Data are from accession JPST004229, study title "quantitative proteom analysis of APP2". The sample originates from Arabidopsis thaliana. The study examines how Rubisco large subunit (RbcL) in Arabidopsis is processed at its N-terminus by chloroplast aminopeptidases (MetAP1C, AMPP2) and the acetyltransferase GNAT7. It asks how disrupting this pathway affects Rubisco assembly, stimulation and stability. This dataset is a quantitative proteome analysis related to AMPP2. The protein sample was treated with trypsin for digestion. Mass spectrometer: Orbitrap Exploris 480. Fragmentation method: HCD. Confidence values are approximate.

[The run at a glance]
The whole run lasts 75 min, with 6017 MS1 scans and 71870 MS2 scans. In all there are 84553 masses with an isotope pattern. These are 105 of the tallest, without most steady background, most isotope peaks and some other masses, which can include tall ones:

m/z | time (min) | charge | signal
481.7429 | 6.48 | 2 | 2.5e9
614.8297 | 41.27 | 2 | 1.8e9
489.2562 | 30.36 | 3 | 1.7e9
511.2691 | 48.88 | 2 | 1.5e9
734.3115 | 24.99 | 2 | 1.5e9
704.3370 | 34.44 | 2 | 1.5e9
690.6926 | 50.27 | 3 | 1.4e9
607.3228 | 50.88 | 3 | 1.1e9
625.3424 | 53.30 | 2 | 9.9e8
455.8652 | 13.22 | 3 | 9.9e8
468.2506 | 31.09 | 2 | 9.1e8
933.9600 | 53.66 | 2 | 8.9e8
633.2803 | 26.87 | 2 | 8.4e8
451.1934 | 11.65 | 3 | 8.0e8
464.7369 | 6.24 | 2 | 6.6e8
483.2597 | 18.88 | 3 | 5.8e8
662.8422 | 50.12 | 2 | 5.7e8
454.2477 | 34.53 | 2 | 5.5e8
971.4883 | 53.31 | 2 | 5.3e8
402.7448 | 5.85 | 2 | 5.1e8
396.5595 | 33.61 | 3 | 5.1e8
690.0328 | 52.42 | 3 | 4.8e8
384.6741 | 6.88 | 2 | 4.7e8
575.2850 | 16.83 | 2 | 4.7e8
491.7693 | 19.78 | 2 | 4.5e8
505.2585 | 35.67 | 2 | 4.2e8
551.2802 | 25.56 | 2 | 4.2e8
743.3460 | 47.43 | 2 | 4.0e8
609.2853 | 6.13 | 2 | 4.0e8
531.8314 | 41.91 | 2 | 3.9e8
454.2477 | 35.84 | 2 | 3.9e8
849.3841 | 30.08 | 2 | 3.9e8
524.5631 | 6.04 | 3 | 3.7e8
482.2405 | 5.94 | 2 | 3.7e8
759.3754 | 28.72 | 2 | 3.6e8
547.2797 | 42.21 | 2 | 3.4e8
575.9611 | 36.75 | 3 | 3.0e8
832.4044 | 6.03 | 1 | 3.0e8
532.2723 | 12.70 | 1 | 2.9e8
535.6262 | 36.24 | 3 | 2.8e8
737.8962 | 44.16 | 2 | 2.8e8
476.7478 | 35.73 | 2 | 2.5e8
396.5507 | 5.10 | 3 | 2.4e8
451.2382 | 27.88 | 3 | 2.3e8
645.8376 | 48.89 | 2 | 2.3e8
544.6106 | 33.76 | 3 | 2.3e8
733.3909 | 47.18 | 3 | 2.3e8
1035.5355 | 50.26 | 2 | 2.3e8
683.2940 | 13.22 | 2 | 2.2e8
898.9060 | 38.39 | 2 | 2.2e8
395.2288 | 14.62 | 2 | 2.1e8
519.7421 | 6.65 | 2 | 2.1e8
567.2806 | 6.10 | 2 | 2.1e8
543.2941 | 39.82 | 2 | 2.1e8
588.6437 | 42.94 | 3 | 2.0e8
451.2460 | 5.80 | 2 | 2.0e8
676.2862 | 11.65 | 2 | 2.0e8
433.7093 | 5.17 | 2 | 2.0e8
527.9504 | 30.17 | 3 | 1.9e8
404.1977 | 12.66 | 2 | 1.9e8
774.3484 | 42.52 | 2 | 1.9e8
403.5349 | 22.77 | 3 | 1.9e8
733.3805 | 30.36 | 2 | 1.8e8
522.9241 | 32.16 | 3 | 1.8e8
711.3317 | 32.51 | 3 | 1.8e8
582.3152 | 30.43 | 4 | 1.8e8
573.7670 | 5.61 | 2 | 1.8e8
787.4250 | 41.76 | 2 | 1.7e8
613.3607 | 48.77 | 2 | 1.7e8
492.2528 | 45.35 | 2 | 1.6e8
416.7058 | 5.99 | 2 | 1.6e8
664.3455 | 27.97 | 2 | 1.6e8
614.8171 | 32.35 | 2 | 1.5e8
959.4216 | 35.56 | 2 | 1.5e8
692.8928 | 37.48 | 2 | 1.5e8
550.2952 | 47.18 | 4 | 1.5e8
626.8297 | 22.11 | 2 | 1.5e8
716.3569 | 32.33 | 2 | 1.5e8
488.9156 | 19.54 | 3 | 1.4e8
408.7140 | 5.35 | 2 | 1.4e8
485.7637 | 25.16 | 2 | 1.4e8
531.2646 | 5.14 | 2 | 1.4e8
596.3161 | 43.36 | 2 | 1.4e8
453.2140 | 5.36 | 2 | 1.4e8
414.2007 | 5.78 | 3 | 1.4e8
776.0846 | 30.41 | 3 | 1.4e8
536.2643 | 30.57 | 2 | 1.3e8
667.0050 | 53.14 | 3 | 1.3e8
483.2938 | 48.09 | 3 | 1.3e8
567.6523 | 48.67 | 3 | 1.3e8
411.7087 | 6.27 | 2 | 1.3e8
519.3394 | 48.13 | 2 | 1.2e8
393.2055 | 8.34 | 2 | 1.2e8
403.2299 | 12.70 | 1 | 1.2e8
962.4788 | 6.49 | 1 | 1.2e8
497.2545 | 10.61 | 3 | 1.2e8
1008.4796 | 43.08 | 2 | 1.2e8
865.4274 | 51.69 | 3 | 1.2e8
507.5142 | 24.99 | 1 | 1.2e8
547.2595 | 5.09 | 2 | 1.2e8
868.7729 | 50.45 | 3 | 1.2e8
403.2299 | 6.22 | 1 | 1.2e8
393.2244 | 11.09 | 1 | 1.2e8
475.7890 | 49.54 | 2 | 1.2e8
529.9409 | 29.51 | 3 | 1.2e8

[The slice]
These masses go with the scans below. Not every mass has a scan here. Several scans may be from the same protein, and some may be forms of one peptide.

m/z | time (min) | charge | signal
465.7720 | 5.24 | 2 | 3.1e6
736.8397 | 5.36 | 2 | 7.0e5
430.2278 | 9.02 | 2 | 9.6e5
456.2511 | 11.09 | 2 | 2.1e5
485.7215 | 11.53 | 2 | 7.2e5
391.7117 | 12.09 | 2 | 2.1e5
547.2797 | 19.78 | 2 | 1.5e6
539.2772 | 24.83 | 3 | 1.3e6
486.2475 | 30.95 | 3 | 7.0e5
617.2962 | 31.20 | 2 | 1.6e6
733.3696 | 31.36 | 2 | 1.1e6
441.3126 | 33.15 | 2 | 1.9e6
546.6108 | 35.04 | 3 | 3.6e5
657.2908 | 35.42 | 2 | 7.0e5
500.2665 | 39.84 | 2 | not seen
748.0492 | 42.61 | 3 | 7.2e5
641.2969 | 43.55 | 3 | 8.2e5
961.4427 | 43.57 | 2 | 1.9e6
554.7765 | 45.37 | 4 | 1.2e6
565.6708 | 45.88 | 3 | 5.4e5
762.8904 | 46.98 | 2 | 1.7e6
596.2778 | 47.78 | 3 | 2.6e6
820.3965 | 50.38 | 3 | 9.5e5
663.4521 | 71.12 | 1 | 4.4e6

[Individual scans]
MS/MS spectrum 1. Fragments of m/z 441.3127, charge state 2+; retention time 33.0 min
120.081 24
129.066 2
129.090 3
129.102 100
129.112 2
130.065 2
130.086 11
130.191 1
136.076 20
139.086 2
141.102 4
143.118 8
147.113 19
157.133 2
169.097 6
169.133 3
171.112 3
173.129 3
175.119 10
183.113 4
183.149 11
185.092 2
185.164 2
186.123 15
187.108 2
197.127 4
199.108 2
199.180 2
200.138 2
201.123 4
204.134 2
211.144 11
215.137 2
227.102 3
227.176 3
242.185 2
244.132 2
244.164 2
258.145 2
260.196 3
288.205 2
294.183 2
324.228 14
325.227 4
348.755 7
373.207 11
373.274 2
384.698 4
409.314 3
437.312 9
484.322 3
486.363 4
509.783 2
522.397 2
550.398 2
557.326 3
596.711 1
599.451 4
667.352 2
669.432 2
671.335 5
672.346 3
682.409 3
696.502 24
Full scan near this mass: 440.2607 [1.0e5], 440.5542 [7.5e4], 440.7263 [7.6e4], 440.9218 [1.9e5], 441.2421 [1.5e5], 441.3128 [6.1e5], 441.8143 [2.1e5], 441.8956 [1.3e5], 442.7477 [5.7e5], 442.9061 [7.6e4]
Suggested sequence: GKPLLLLK [near certain, 99%]
Source protein: N-acyl-aliphatic-L-amino acid amidohydrolase (F20D10.340, Q9SZM2)
Assignments: y1 147.113, y2 260.196, y3 373.274, y4 486.363, y5 599.451, y6 696.502, y6++ 348.755, b2 186.123, y1-H2O 129.102, y1-NH3 130.086, y2-H2O 242.185, b2-NH3 169.097, int(PLL) 324.228, int(PLLL) 437.312, int(PLLLL) 550.398

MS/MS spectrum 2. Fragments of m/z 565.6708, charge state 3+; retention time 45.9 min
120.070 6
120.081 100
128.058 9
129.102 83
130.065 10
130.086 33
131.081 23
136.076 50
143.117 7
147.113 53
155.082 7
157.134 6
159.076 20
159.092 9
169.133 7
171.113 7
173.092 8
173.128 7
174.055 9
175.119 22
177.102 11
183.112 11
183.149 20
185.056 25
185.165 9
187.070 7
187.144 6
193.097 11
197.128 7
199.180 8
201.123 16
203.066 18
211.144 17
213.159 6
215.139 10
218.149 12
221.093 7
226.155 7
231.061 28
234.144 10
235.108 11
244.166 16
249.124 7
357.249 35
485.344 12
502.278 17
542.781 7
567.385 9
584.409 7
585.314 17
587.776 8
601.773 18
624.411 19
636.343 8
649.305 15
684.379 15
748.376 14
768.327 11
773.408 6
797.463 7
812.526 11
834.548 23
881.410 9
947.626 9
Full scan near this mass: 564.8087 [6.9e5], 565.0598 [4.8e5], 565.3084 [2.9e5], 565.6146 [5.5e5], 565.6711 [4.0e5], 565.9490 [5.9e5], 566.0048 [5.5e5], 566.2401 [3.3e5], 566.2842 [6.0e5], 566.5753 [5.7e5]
Suggested sequence: KPLITAPLIVM[Oxidation]VNNR [very likely, 90%]
Source protein: Carboxyl-terminal-processing peptidase 1, chloroplastic (CTPA1, F4KHG6)
Assignments: y1 175.119, y4 502.278, y5 649.305, y6 748.376, b2 226.155, b6 624.411, b8 834.548, b9 947.626, y5-CH4SO 585.314, y6-CH4SO 684.379, y7-CH4SO 797.463, b4-NH3++ 218.149

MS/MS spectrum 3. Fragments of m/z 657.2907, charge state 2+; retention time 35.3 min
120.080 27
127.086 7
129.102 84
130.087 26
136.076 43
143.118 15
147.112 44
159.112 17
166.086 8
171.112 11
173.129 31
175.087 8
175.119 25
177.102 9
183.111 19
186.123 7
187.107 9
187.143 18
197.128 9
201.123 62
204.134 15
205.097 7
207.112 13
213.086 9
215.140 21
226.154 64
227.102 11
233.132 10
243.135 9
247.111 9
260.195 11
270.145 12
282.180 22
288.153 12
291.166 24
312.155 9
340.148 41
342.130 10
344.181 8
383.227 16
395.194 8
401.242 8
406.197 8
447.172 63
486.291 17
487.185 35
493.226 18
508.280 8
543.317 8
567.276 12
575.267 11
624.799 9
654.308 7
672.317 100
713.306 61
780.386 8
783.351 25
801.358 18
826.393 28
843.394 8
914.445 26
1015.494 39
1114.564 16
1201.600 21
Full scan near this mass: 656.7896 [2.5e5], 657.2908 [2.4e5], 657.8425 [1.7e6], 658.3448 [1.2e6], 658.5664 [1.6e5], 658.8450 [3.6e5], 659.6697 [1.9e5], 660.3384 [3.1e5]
Suggested sequence: no reliable match

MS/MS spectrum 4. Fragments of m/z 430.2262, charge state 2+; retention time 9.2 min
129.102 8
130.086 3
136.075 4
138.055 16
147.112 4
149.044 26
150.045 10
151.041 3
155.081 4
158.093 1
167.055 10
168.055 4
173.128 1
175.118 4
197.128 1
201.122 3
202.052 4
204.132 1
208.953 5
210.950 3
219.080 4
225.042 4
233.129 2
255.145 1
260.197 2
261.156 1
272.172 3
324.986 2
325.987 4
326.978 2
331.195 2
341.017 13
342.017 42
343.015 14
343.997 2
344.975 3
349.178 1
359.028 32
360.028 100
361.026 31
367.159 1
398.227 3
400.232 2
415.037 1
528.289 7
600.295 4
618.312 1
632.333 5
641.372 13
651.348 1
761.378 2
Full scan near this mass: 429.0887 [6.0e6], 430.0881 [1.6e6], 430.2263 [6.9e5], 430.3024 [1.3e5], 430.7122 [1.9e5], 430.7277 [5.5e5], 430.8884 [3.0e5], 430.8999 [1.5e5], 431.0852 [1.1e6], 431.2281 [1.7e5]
Suggested sequence: AM[Oxidation]IQQPR [very likely, 90%]
Source protein: ATP-dependent Clp protease proteolytic subunit-related protein 3, chloroplastic (CLPR3, Q8L770)
Assignments: y1 175.118, y2 272.172, y3 400.232, y4 528.289, y5 641.372, b2 219.080, y1-NH3 158.093, y2-NH3 255.145, b2-CH4SO 155.081, p-CH4SO++ 398.227

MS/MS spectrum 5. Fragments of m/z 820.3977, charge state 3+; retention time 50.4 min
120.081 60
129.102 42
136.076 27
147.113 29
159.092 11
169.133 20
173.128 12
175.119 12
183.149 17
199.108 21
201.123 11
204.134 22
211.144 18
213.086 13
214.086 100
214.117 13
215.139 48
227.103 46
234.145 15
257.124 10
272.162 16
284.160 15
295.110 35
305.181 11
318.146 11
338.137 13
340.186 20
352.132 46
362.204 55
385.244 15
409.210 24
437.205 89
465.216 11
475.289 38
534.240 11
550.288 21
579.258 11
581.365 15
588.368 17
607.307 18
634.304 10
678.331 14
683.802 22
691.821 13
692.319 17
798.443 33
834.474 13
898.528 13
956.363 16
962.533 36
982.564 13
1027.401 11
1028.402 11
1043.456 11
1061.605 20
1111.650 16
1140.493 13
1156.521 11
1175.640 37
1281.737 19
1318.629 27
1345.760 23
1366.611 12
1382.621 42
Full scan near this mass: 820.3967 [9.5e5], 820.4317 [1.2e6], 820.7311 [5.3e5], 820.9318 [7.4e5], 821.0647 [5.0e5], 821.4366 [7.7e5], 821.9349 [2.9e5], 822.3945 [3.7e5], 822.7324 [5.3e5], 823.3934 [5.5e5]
Suggested sequence: no confident match

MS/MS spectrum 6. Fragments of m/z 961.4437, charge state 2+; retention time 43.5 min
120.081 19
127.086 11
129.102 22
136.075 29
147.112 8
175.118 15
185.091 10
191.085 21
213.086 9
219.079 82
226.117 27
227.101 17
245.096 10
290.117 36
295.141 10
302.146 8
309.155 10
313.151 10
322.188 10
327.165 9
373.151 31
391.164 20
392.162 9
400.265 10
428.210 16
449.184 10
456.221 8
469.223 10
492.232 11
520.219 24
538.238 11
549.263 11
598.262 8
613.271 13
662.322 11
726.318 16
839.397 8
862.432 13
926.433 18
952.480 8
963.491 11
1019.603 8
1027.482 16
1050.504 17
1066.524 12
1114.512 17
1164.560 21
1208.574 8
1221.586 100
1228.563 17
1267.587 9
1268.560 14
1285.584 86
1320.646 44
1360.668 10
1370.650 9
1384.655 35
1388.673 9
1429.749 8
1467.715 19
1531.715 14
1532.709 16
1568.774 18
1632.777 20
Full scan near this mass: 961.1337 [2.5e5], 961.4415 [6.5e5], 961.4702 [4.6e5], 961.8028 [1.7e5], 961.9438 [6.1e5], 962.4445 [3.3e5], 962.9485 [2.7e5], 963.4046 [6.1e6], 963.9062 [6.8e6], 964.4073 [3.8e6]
Suggested sequence: M[Oxidation]AATFVGNSTSIQEM[Oxidation]FR [near certain, 99%]
Source protein: Tubulin beta-5 chain (TUBB5, P29513)
Assignments: y1 175.118, y2 322.188, y3 469.223, y4 598.262, y5 726.318, y6 839.397, y7 926.433, y8 1027.482, y9 1114.512, y10 1228.563, y11 1285.584, y12 1384.655, y13 1531.715, y14 1632.777, b2 219.079, b3 290.117, b4 391.164, b5 538.238, y5-CH4SO 662.322, y8-CH4SO 963.491, y10-CH4SO 1164.560, y11-CH4SO 1221.586, y11-H2O 1267.587, y11-NH3 1268.560, y12-CH4SO 1320.646, y13-CH4SO 1467.715, y14-CH4SO 1568.774, b3-CH4SO 226.117, b4-CH4SO 327.165, b4-H2O 373.151, b5-H2O 520.219, a2 191.085, imm F 120.081, y13 isotope 1532.709

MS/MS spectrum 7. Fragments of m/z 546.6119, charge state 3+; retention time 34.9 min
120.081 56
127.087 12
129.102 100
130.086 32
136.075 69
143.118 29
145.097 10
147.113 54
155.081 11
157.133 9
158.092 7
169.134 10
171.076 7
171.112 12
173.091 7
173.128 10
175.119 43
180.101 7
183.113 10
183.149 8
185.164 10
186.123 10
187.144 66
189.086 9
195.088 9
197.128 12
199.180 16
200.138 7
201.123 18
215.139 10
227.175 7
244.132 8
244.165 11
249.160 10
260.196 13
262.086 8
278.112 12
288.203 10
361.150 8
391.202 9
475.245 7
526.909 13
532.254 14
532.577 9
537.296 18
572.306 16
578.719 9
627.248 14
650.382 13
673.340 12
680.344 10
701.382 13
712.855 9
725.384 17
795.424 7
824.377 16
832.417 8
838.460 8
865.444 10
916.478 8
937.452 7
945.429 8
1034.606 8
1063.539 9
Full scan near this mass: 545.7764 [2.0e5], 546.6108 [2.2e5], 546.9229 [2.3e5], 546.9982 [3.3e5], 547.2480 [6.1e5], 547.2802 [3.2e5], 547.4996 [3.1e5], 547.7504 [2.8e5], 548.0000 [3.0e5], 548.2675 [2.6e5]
Suggested sequence: TLM[Oxidation]NVFDKTPNVDK [near certain, 99%]
Source protein: Gamma carbonic anhydrase 3, mitochondrial (GAMMACA3, Q94AU7)
Assignments: y1 147.113, y4 475.245, y5 572.306, y6 673.340, y8 916.478, y9 1063.539, b2 215.139, y1-H2O 129.102, y1-NH3 130.086, y2-H2O 244.132, b2-H2O 197.128, b12-NH3++ 680.344, a2 187.144, int(M[Oxidation]NV) 361.150, imm F 120.081

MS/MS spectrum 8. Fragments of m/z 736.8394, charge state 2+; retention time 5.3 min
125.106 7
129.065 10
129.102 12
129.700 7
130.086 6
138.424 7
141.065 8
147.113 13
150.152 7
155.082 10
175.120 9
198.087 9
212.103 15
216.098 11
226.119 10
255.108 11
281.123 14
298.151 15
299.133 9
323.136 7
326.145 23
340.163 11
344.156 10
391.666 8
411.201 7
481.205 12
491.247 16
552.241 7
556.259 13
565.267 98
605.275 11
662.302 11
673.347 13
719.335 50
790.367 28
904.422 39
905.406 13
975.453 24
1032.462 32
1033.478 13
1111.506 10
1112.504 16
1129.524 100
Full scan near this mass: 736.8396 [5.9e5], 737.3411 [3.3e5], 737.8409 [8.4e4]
Suggested sequence: AGTNPGANAGGNGGTEK [near certain, 99%]
Source protein: Jacalin-related lectin 5 (JAL5, Q9ZU23)
Assignments: y1 147.113, y5 491.247, y7 662.302, y8 719.335, y9 790.367, y10 904.422, y11 975.453, y12 1032.462, y13 1129.524, y13++ 565.267, b2 129.065, b4 344.156, y1-H2O 129.102, y1-NH3 130.086, y13-H2O 1111.506, y13-NH3 1112.504, y13-H2O++ 556.259, b3-H2O 212.103, b4-H2O 326.145, b6-NH3 481.205, b7-NH3 552.241, int(PG) 155.082, int(TN-H2O) 198.087, int(TN) 216.098, int(PGA) 226.119, int(NPGA) 340.163, int(PGANA) 411.201

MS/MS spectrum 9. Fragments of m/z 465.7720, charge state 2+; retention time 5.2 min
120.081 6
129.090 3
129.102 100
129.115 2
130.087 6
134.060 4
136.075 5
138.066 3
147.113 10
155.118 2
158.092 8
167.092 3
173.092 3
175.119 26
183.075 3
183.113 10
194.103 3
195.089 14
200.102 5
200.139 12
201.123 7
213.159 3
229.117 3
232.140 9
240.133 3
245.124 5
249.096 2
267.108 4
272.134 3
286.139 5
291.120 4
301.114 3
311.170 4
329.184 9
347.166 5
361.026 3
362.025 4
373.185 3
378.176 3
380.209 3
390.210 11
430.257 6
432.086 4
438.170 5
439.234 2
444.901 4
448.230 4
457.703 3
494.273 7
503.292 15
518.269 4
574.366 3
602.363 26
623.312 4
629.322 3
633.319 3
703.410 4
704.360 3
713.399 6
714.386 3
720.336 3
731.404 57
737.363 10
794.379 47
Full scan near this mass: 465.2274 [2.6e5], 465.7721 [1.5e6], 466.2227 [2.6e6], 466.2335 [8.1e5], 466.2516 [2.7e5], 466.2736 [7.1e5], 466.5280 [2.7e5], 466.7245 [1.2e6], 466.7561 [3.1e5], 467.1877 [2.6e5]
Suggested sequence: AKEVITNR [near certain, 99%]
Source protein: ATP-dependent Clp protease proteolytic subunit-related protein 3, chloroplastic (CLPR3, Q8L770)
Assignments: y1 175.119, y3 390.210, y4 503.292, y5 602.363, y6 731.404, y7++ 430.257, b2 200.139, b3 329.184, y1-NH3 158.092, y2-NH3 272.134, y3-NH3 373.185, y6-H2O 713.399, y6-NH3 714.386, b2-NH3 183.113, b3-H2O 311.170, imm R 129.115

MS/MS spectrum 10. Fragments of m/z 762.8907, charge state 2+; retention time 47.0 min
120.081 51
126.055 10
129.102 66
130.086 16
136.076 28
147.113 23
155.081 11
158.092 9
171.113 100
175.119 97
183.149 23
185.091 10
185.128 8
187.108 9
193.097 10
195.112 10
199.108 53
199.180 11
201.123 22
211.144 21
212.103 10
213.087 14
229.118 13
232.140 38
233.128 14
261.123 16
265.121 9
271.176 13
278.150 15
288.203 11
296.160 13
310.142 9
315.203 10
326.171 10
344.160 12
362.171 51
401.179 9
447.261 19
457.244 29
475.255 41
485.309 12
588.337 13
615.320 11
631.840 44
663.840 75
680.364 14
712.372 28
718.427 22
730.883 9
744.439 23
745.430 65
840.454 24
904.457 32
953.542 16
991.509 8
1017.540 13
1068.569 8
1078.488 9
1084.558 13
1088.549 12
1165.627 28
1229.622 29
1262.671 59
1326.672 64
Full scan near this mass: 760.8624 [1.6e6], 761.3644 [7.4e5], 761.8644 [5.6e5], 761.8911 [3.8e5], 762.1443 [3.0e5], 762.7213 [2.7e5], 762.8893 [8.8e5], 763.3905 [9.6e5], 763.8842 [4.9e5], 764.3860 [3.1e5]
Suggested sequence: TPPPDLPSM[Oxidation]LLDGR [near certain, 99%]
Source protein: ATP-dependent Clp protease proteolytic subunit-related protein 3, chloroplastic (CLPR3, Q8L770)
Assignments: y1 175.119, y2 232.140, y8 904.457, y9 1017.540, y11 1229.622, y12 1326.672, y12++ 663.840, y13++ 712.372, b2 199.108, b3 296.160, y1-NH3 158.092, y8-CH4SO 840.454, y9-CH4SO 953.542, y10-CH4SO 1068.569, y11-CH4SO 1165.627, y12-CH4SO 1262.671, y12-CH4SO++ 631.840, y13-CH4SO++ 680.364, b3-H2O 278.150, a2 171.113, int(PPD) 310.142, int(PDL) 326.171

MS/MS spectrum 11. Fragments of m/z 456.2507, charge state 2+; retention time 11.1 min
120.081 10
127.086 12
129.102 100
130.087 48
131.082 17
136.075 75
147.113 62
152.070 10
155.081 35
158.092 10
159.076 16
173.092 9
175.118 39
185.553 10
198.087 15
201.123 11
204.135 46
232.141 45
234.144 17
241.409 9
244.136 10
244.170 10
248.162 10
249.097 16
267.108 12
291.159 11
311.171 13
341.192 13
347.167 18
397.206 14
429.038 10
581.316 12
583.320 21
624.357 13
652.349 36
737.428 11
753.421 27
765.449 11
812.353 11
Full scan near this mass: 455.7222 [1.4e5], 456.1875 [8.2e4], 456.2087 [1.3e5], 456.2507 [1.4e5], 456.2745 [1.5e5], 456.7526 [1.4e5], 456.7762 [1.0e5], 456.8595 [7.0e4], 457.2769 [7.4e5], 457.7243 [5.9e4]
Suggested sequence: GTGLLEHGK [near certain, 99%]
Source protein: Cytosolic sulfotransferase 18 (SOT18, Q9C9C9)
Assignments: y1 147.113, y2 204.135, y3 341.192, y5 583.320, y7 753.421, b2 159.076, y1-H2O 129.102, y1-NH3 130.087, b3-H2O 198.087, b4-H2O 311.171, a2 131.082

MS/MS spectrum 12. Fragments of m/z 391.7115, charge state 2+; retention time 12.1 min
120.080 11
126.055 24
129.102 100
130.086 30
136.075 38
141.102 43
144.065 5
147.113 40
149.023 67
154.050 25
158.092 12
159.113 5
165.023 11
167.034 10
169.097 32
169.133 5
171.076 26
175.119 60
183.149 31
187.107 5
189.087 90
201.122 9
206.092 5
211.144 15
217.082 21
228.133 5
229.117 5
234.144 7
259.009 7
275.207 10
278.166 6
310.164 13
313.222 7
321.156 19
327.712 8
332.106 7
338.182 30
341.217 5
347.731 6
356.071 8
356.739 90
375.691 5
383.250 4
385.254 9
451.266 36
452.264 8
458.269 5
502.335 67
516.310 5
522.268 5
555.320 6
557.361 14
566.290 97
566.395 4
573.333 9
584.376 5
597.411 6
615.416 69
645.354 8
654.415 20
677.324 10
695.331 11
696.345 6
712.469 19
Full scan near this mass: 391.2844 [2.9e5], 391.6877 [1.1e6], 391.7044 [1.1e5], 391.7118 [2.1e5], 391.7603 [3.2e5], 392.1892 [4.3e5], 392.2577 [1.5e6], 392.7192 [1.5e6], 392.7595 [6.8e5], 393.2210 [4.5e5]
Suggested sequence: HISPNSK [toss-up, 45%]
Source protein: ABC transporter A family member 10 (ABCA10, Q9FLT4), if the peptide is right
Assignments: y1 147.113, y2 234.144, y6 645.354, b3 338.182, y1-H2O 129.102, y1-NH3 130.086

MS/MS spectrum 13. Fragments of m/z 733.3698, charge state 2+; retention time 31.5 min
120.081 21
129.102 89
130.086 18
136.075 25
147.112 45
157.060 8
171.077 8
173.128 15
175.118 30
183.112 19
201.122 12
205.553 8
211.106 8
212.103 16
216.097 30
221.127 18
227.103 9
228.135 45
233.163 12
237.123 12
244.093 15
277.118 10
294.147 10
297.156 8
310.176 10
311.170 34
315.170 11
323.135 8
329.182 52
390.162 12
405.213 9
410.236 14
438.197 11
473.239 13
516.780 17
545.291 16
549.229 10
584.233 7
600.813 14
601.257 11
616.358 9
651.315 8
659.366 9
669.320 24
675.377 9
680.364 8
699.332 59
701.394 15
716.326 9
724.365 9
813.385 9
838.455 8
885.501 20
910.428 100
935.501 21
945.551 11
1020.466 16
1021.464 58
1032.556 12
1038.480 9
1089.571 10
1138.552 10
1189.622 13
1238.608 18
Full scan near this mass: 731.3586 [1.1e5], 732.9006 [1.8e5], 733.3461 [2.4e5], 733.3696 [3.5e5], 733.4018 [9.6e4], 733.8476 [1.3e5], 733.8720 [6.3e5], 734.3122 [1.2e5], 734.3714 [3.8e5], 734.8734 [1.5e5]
Suggested sequence: INTVQPNPEYYK [near certain, 99%]
Source protein: N-acyl-aliphatic-L-amino acid amidohydrolase (F20D10.340, Q9SZM2)
Assignments: y1 147.112, y2 310.176, y3 473.239, y5 699.332, y6 813.385, y7 910.428, y8 1038.480, y10 1238.608, b2 228.135, b3 329.182, y1-H2O 129.102, y1-NH3 130.086, y8-H2O 1020.466, y8-NH3 1021.464, b2-NH3 211.106, b3-H2O 311.170, b4-H2O 410.236, b10-H2O 1138.552, p-H2O++ 724.365, int(TV-CO) 173.128, int(TV-H2O) 183.112, int(TV) 201.122, int(PN) 212.103, int(NT) 216.097, int(PE) 227.103, int(PNPE) 438.197, int(PNPEY) 601.257, imm Y 136.075

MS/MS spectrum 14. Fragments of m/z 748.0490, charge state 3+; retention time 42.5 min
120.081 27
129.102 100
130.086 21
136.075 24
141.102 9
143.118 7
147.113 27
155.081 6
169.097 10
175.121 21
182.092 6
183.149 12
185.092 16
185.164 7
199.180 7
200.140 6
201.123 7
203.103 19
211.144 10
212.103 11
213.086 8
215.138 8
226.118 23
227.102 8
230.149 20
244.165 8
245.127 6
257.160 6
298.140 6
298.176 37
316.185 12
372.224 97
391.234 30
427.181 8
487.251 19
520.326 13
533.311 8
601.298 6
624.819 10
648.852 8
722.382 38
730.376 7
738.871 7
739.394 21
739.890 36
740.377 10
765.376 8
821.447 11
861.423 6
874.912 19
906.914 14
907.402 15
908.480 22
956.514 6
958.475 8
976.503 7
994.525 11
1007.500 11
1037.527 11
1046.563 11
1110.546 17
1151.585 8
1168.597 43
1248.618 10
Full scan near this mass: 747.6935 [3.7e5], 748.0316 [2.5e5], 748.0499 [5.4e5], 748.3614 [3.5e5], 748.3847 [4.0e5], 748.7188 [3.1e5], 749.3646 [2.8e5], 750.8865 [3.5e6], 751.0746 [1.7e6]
Suggested sequence: TKPPPISDGTPNESVSDVFVR [near certain, 99%]
Source protein: Phosphoglycerate mutase family protein (At5g62840, A0A178UQ29)
Assignments: y1 175.121, y4 520.326, y6 722.382, y7 821.447, y8 908.480, y9 1037.527, y10 1151.585, y11 1248.618, y11++ 624.819, y16++ 861.423, y18++ 958.475, b2 230.149, b10 994.525, y2-NH3 257.160, b10-H2O 976.503, int(PIS) 298.176, imm F 120.081

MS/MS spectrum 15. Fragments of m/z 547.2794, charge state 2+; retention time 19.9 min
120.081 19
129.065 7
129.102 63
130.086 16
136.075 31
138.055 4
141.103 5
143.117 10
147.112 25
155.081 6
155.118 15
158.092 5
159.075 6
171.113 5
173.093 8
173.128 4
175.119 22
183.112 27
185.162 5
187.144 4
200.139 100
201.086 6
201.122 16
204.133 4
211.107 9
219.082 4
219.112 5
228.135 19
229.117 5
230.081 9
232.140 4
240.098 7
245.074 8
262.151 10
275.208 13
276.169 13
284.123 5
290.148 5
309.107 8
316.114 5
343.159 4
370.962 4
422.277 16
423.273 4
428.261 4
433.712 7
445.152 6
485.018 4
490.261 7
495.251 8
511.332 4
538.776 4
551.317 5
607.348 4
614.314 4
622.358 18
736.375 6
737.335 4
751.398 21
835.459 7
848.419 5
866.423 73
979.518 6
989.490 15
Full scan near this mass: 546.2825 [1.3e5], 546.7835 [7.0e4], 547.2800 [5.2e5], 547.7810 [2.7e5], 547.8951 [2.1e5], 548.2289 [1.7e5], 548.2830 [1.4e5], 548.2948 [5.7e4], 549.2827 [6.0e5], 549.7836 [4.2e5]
Suggested sequence: NLDEAEFKK [near certain, 99%]
Source protein: Gamma carbonic anhydrase 3, mitochondrial (GAMMACA3, Q94AU7)
Assignments: y1 147.112, y2 275.208, y3 422.277, y4 551.317, y5 622.358, y6 751.398, y7 866.423, y7++ 433.712, y8 979.518, y8++ 490.261, b2 228.135, b3 343.159, y1-H2O 129.102, y1-NH3 130.086, y7-H2O 848.419, b2-NH3 211.107, a2 200.139, p-NH3++ 538.776, int(EA-CO) 173.093, int(EA) 201.086, int(LD-CO) 201.122, int(LD) 229.117, int(DE) 245.074, int(FK) 276.169, int(DEA) 316.114, imm F 120.081

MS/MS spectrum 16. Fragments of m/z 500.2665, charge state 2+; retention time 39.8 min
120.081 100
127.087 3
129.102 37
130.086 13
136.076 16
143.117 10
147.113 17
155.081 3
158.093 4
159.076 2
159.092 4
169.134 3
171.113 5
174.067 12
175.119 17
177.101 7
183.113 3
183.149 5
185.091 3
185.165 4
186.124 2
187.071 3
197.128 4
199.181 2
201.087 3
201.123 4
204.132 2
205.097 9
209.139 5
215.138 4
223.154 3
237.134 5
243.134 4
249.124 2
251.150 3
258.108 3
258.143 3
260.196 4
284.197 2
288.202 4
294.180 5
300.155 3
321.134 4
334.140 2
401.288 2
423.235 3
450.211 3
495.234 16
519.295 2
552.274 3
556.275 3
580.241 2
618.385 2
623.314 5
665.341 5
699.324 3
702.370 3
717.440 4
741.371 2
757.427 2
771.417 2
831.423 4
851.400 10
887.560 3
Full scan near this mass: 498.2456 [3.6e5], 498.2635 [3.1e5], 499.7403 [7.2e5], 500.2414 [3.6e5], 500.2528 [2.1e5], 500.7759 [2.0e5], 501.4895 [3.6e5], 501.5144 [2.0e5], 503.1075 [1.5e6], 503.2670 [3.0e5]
Suggested sequence: no reliable match

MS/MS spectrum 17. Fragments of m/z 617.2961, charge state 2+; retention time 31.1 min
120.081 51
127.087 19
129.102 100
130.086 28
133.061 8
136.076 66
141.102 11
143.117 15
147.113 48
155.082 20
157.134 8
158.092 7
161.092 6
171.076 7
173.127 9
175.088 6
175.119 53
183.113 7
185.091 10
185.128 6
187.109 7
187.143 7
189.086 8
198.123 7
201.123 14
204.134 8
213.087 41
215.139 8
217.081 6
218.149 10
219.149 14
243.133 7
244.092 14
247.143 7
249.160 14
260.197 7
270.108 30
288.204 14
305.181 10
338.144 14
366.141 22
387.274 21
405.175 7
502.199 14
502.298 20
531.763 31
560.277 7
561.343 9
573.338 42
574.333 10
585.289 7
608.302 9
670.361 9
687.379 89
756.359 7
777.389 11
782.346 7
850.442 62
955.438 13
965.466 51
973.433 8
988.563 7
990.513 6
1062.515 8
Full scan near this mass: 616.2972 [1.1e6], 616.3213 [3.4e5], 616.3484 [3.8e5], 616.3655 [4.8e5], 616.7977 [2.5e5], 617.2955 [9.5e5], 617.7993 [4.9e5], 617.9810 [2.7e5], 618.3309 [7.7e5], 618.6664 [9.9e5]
Suggested sequence: GGGPDYNADVLR [near certain, 99%]
Source protein: Anthranilate phosphoribosyltransferase, chloroplastic (PAT1, Q02166)
Assignments: y1 175.119, y2 288.204, y3 387.274, y4 502.298, y5 573.338, y6 687.379, y7 850.442, y8 965.466, y9 1062.515, y9++ 531.763, y10++ 560.277, y1-NH3 158.092, y6-NH3 670.361, b5-H2O 366.141, int(GP-CO) 127.087, int(GP) 155.082, int(PD-CO) 185.091, int(PD) 213.087, int(GPD) 270.108, imm Y 136.076

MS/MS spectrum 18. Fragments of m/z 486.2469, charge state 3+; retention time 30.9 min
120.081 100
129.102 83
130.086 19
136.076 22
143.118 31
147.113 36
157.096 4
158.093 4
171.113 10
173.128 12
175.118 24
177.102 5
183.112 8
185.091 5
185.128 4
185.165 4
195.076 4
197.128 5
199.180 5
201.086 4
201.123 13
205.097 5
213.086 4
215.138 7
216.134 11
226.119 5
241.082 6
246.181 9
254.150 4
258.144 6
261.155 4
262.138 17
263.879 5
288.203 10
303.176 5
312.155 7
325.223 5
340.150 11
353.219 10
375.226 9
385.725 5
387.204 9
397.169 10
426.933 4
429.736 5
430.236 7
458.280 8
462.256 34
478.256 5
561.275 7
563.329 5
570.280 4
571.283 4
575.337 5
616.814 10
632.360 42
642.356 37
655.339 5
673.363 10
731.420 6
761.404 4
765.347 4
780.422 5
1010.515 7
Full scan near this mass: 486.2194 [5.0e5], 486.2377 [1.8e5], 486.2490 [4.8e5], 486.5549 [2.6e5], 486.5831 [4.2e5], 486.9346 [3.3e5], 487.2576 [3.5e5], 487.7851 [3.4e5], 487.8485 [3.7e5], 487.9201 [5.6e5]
Suggested sequence: FGIETENKYEVK [near certain, 99%]
Source protein: Jacalin-related lectin 5 (JAL5, Q9ZU23)
Assignments: y1 147.113, y2 246.181, y3 375.226, y6 780.422, y8 1010.515, y9++ 570.280, y11++ 655.339, b2 205.097, y1-H2O 129.102, y1-NH3 130.086, y9-H2O++ 561.275, a2 177.102, imm F 120.081, imm Y 136.076

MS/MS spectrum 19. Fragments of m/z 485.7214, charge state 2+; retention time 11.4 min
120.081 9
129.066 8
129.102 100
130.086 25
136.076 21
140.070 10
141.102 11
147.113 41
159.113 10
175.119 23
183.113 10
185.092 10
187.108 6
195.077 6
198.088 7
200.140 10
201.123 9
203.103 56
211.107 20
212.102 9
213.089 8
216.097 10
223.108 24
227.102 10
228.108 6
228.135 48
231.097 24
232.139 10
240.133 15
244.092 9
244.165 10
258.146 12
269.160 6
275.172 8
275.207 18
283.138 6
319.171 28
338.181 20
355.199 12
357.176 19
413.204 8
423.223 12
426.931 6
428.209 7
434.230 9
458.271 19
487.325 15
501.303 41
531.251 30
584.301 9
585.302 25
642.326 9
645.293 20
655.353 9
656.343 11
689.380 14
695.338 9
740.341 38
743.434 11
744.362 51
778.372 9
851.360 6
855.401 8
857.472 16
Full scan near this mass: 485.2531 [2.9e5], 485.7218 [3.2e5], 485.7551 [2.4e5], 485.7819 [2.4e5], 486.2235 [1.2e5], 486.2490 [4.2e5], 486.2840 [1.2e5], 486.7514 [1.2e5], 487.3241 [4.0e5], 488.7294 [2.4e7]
Suggested sequence: TESTEFEK [toss-up, 60%]; else ETETSFEK [long shot, 20%]
The fragments do not clearly separate these candidates.
Source protein: Cytosolic sulfotransferase 18 (SOT18, Q9C9C9), if the peptide is right
Assignments for the first candidate: y1 147.113, y3 423.223, y6 740.341, b2 231.097, y1-H2O 129.102, y1-NH3 130.086, y2-H2O 258.146, b2-H2O 213.089, a2 203.103, imm F 120.081
Probably co-isolated: VQVNPDGSR, 2+, precursor 486.25. Ions: y1 175.119, b2 228.135, y3 319.171, y5 531.251, y6 645.293, y7 744.362

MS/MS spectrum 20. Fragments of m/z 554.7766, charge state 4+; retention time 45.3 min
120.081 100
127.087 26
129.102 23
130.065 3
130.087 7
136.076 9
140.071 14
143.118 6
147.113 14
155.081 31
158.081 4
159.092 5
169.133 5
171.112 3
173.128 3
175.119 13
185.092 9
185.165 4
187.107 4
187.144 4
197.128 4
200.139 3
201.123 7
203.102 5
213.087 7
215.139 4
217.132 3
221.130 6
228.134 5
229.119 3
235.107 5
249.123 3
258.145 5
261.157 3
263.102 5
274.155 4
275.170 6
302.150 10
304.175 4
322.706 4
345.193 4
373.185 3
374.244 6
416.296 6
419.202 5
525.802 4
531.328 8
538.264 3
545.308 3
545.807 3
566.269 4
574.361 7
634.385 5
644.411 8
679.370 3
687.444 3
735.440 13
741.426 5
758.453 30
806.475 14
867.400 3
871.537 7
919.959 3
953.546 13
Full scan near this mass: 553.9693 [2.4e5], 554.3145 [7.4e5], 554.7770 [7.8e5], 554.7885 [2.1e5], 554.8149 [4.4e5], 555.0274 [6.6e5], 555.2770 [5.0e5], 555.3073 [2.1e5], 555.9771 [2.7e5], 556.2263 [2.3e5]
Suggested sequence: ETFDFRPGM[Oxidation]M[Oxidation]TINLDLKR [very likely, 90%]
Source protein: S-adenosylmethionine synthase 2 (SAM2, P17562)
Assignments: y1 175.119, y3 416.296, y4 531.328, y5 644.411, y5++ 322.706, y6 758.453, y7 871.537, y15++ 919.959, y3-NH3++ 200.139, y6-NH3 741.426, b2-H2O 213.087, a2 203.102, int(DFR) 419.202, int(FDFR) 566.269, imm F 120.081

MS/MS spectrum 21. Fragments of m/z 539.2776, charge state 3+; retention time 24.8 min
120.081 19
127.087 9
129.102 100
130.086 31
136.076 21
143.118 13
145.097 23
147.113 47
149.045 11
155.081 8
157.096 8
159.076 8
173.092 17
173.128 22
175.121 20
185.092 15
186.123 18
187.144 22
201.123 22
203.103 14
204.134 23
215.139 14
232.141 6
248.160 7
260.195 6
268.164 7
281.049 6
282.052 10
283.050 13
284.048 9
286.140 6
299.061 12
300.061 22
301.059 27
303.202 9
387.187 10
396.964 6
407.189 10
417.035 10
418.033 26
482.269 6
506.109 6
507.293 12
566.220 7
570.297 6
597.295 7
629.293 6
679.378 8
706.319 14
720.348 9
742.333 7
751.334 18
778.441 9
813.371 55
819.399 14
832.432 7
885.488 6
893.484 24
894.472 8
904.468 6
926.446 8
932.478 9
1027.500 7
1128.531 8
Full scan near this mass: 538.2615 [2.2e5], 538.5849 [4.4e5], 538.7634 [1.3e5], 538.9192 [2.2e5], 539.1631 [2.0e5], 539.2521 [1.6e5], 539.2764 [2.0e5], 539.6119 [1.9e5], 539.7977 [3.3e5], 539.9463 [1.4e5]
Suggested sequence: ATITTTTLPSHDETK [near certain, 99%]
Source protein: Cytosolic sulfotransferase 18 (SOT18, Q9C9C9)
Assignments: y1 147.113, y2 248.160, y5 629.293, y7 813.371, y7++ 407.189, y8 926.446, y9 1027.500, b2 173.092, y1-H2O 129.102, y1-NH3 130.086, b2-H2O 155.081, b3-H2O 268.164, a2 145.097, int(PSHDE) 566.220

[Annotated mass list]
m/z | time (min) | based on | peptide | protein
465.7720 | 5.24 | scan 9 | AKEVITNR | CLPR3
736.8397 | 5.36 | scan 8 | AGTNPGANAGGNGGTEK | JAL5
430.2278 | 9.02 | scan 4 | AM[Oxidation]IQQPR | CLPR3
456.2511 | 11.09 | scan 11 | GTGLLEHGK | SOT18
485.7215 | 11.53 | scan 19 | TESTEFEK (uncertain) | SOT18, if the peptide is right
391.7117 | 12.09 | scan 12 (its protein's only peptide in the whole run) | HISPNSK (only a guess) | ABCA10, if the peptide is right (rests on one peptide)
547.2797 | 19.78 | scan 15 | NLDEAEFKK | GAMMACA3
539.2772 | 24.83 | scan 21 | ATITTTTLPSHDETK | SOT18
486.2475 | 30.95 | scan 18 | FGIETENKYEVK | JAL5
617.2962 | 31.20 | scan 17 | GGGPDYNADVLR | PAT1
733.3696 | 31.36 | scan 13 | INTVQPNPEYYK | F20D10.340
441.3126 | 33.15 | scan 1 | GKPLLLLK | F20D10.340
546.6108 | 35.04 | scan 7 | TLM[Oxidation]NVFDKTPNVDK | GAMMACA3
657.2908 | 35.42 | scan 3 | unassigned | -
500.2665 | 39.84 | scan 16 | unassigned | -
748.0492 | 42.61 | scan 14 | TKPPPISDGTPNESVSDVFVR | Phosphoglycerate mutase family protein (A0A178UQ29)
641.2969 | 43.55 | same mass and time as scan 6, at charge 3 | M[Oxidation]AATFVGNSTSIQEM[Oxidation]FR | TUBB5
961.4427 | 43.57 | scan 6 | M[Oxidation]AATFVGNSTSIQEM[Oxidation]FR | TUBB5
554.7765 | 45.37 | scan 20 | ETFDFRPGM[Oxidation]M[Oxidation]TINLDLKR | SAM2
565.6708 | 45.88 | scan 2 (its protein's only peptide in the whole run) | KPLITAPLIVM[Oxidation]VNNR | CTPA1 (rests on one peptide)
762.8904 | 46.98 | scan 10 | TPPPDLPSM[Oxidation]LLDGR | CLPR3
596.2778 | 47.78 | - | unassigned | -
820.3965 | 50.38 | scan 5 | unassigned | -
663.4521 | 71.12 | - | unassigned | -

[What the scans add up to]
- Scans 1 and 13: 2 peptides of N-acyl-aliphatic-L-amino acid amidohydrolase (F20D10.340, Q9SZM2). These scans cover residues 34-45 and 69-76 of its 753 residues.
- Scans 4, 9 and 10: 3 peptides of ATP-dependent Clp protease proteolytic subunit-related protein 3, chloroplastic (CLPR3, Q8L770). These scans cover residues 117-130, 231-237 and 253-260 of its 330 residues.
- Scans 7 and 15: 2 peptides of Gamma carbonic anhydrase 3, mitochondrial (GAMMACA3, Q94AU7). These scans cover residues 44-57 and 221-229 of its 258 residues.
- Scans 8 and 18: 2 peptides of Jacalin-related lectin 5 (JAL5, Q9ZU23). These scans cover residues 234-250 and 689-700 of its 730 residues.
- Scans 11 and 21: 2 peptides of Cytosolic sulfotransferase 18 (SOT18, Q9C9C9). These scans cover residues 10-24 and 342-350 of its 350 residues. Scan 19 may belong here too.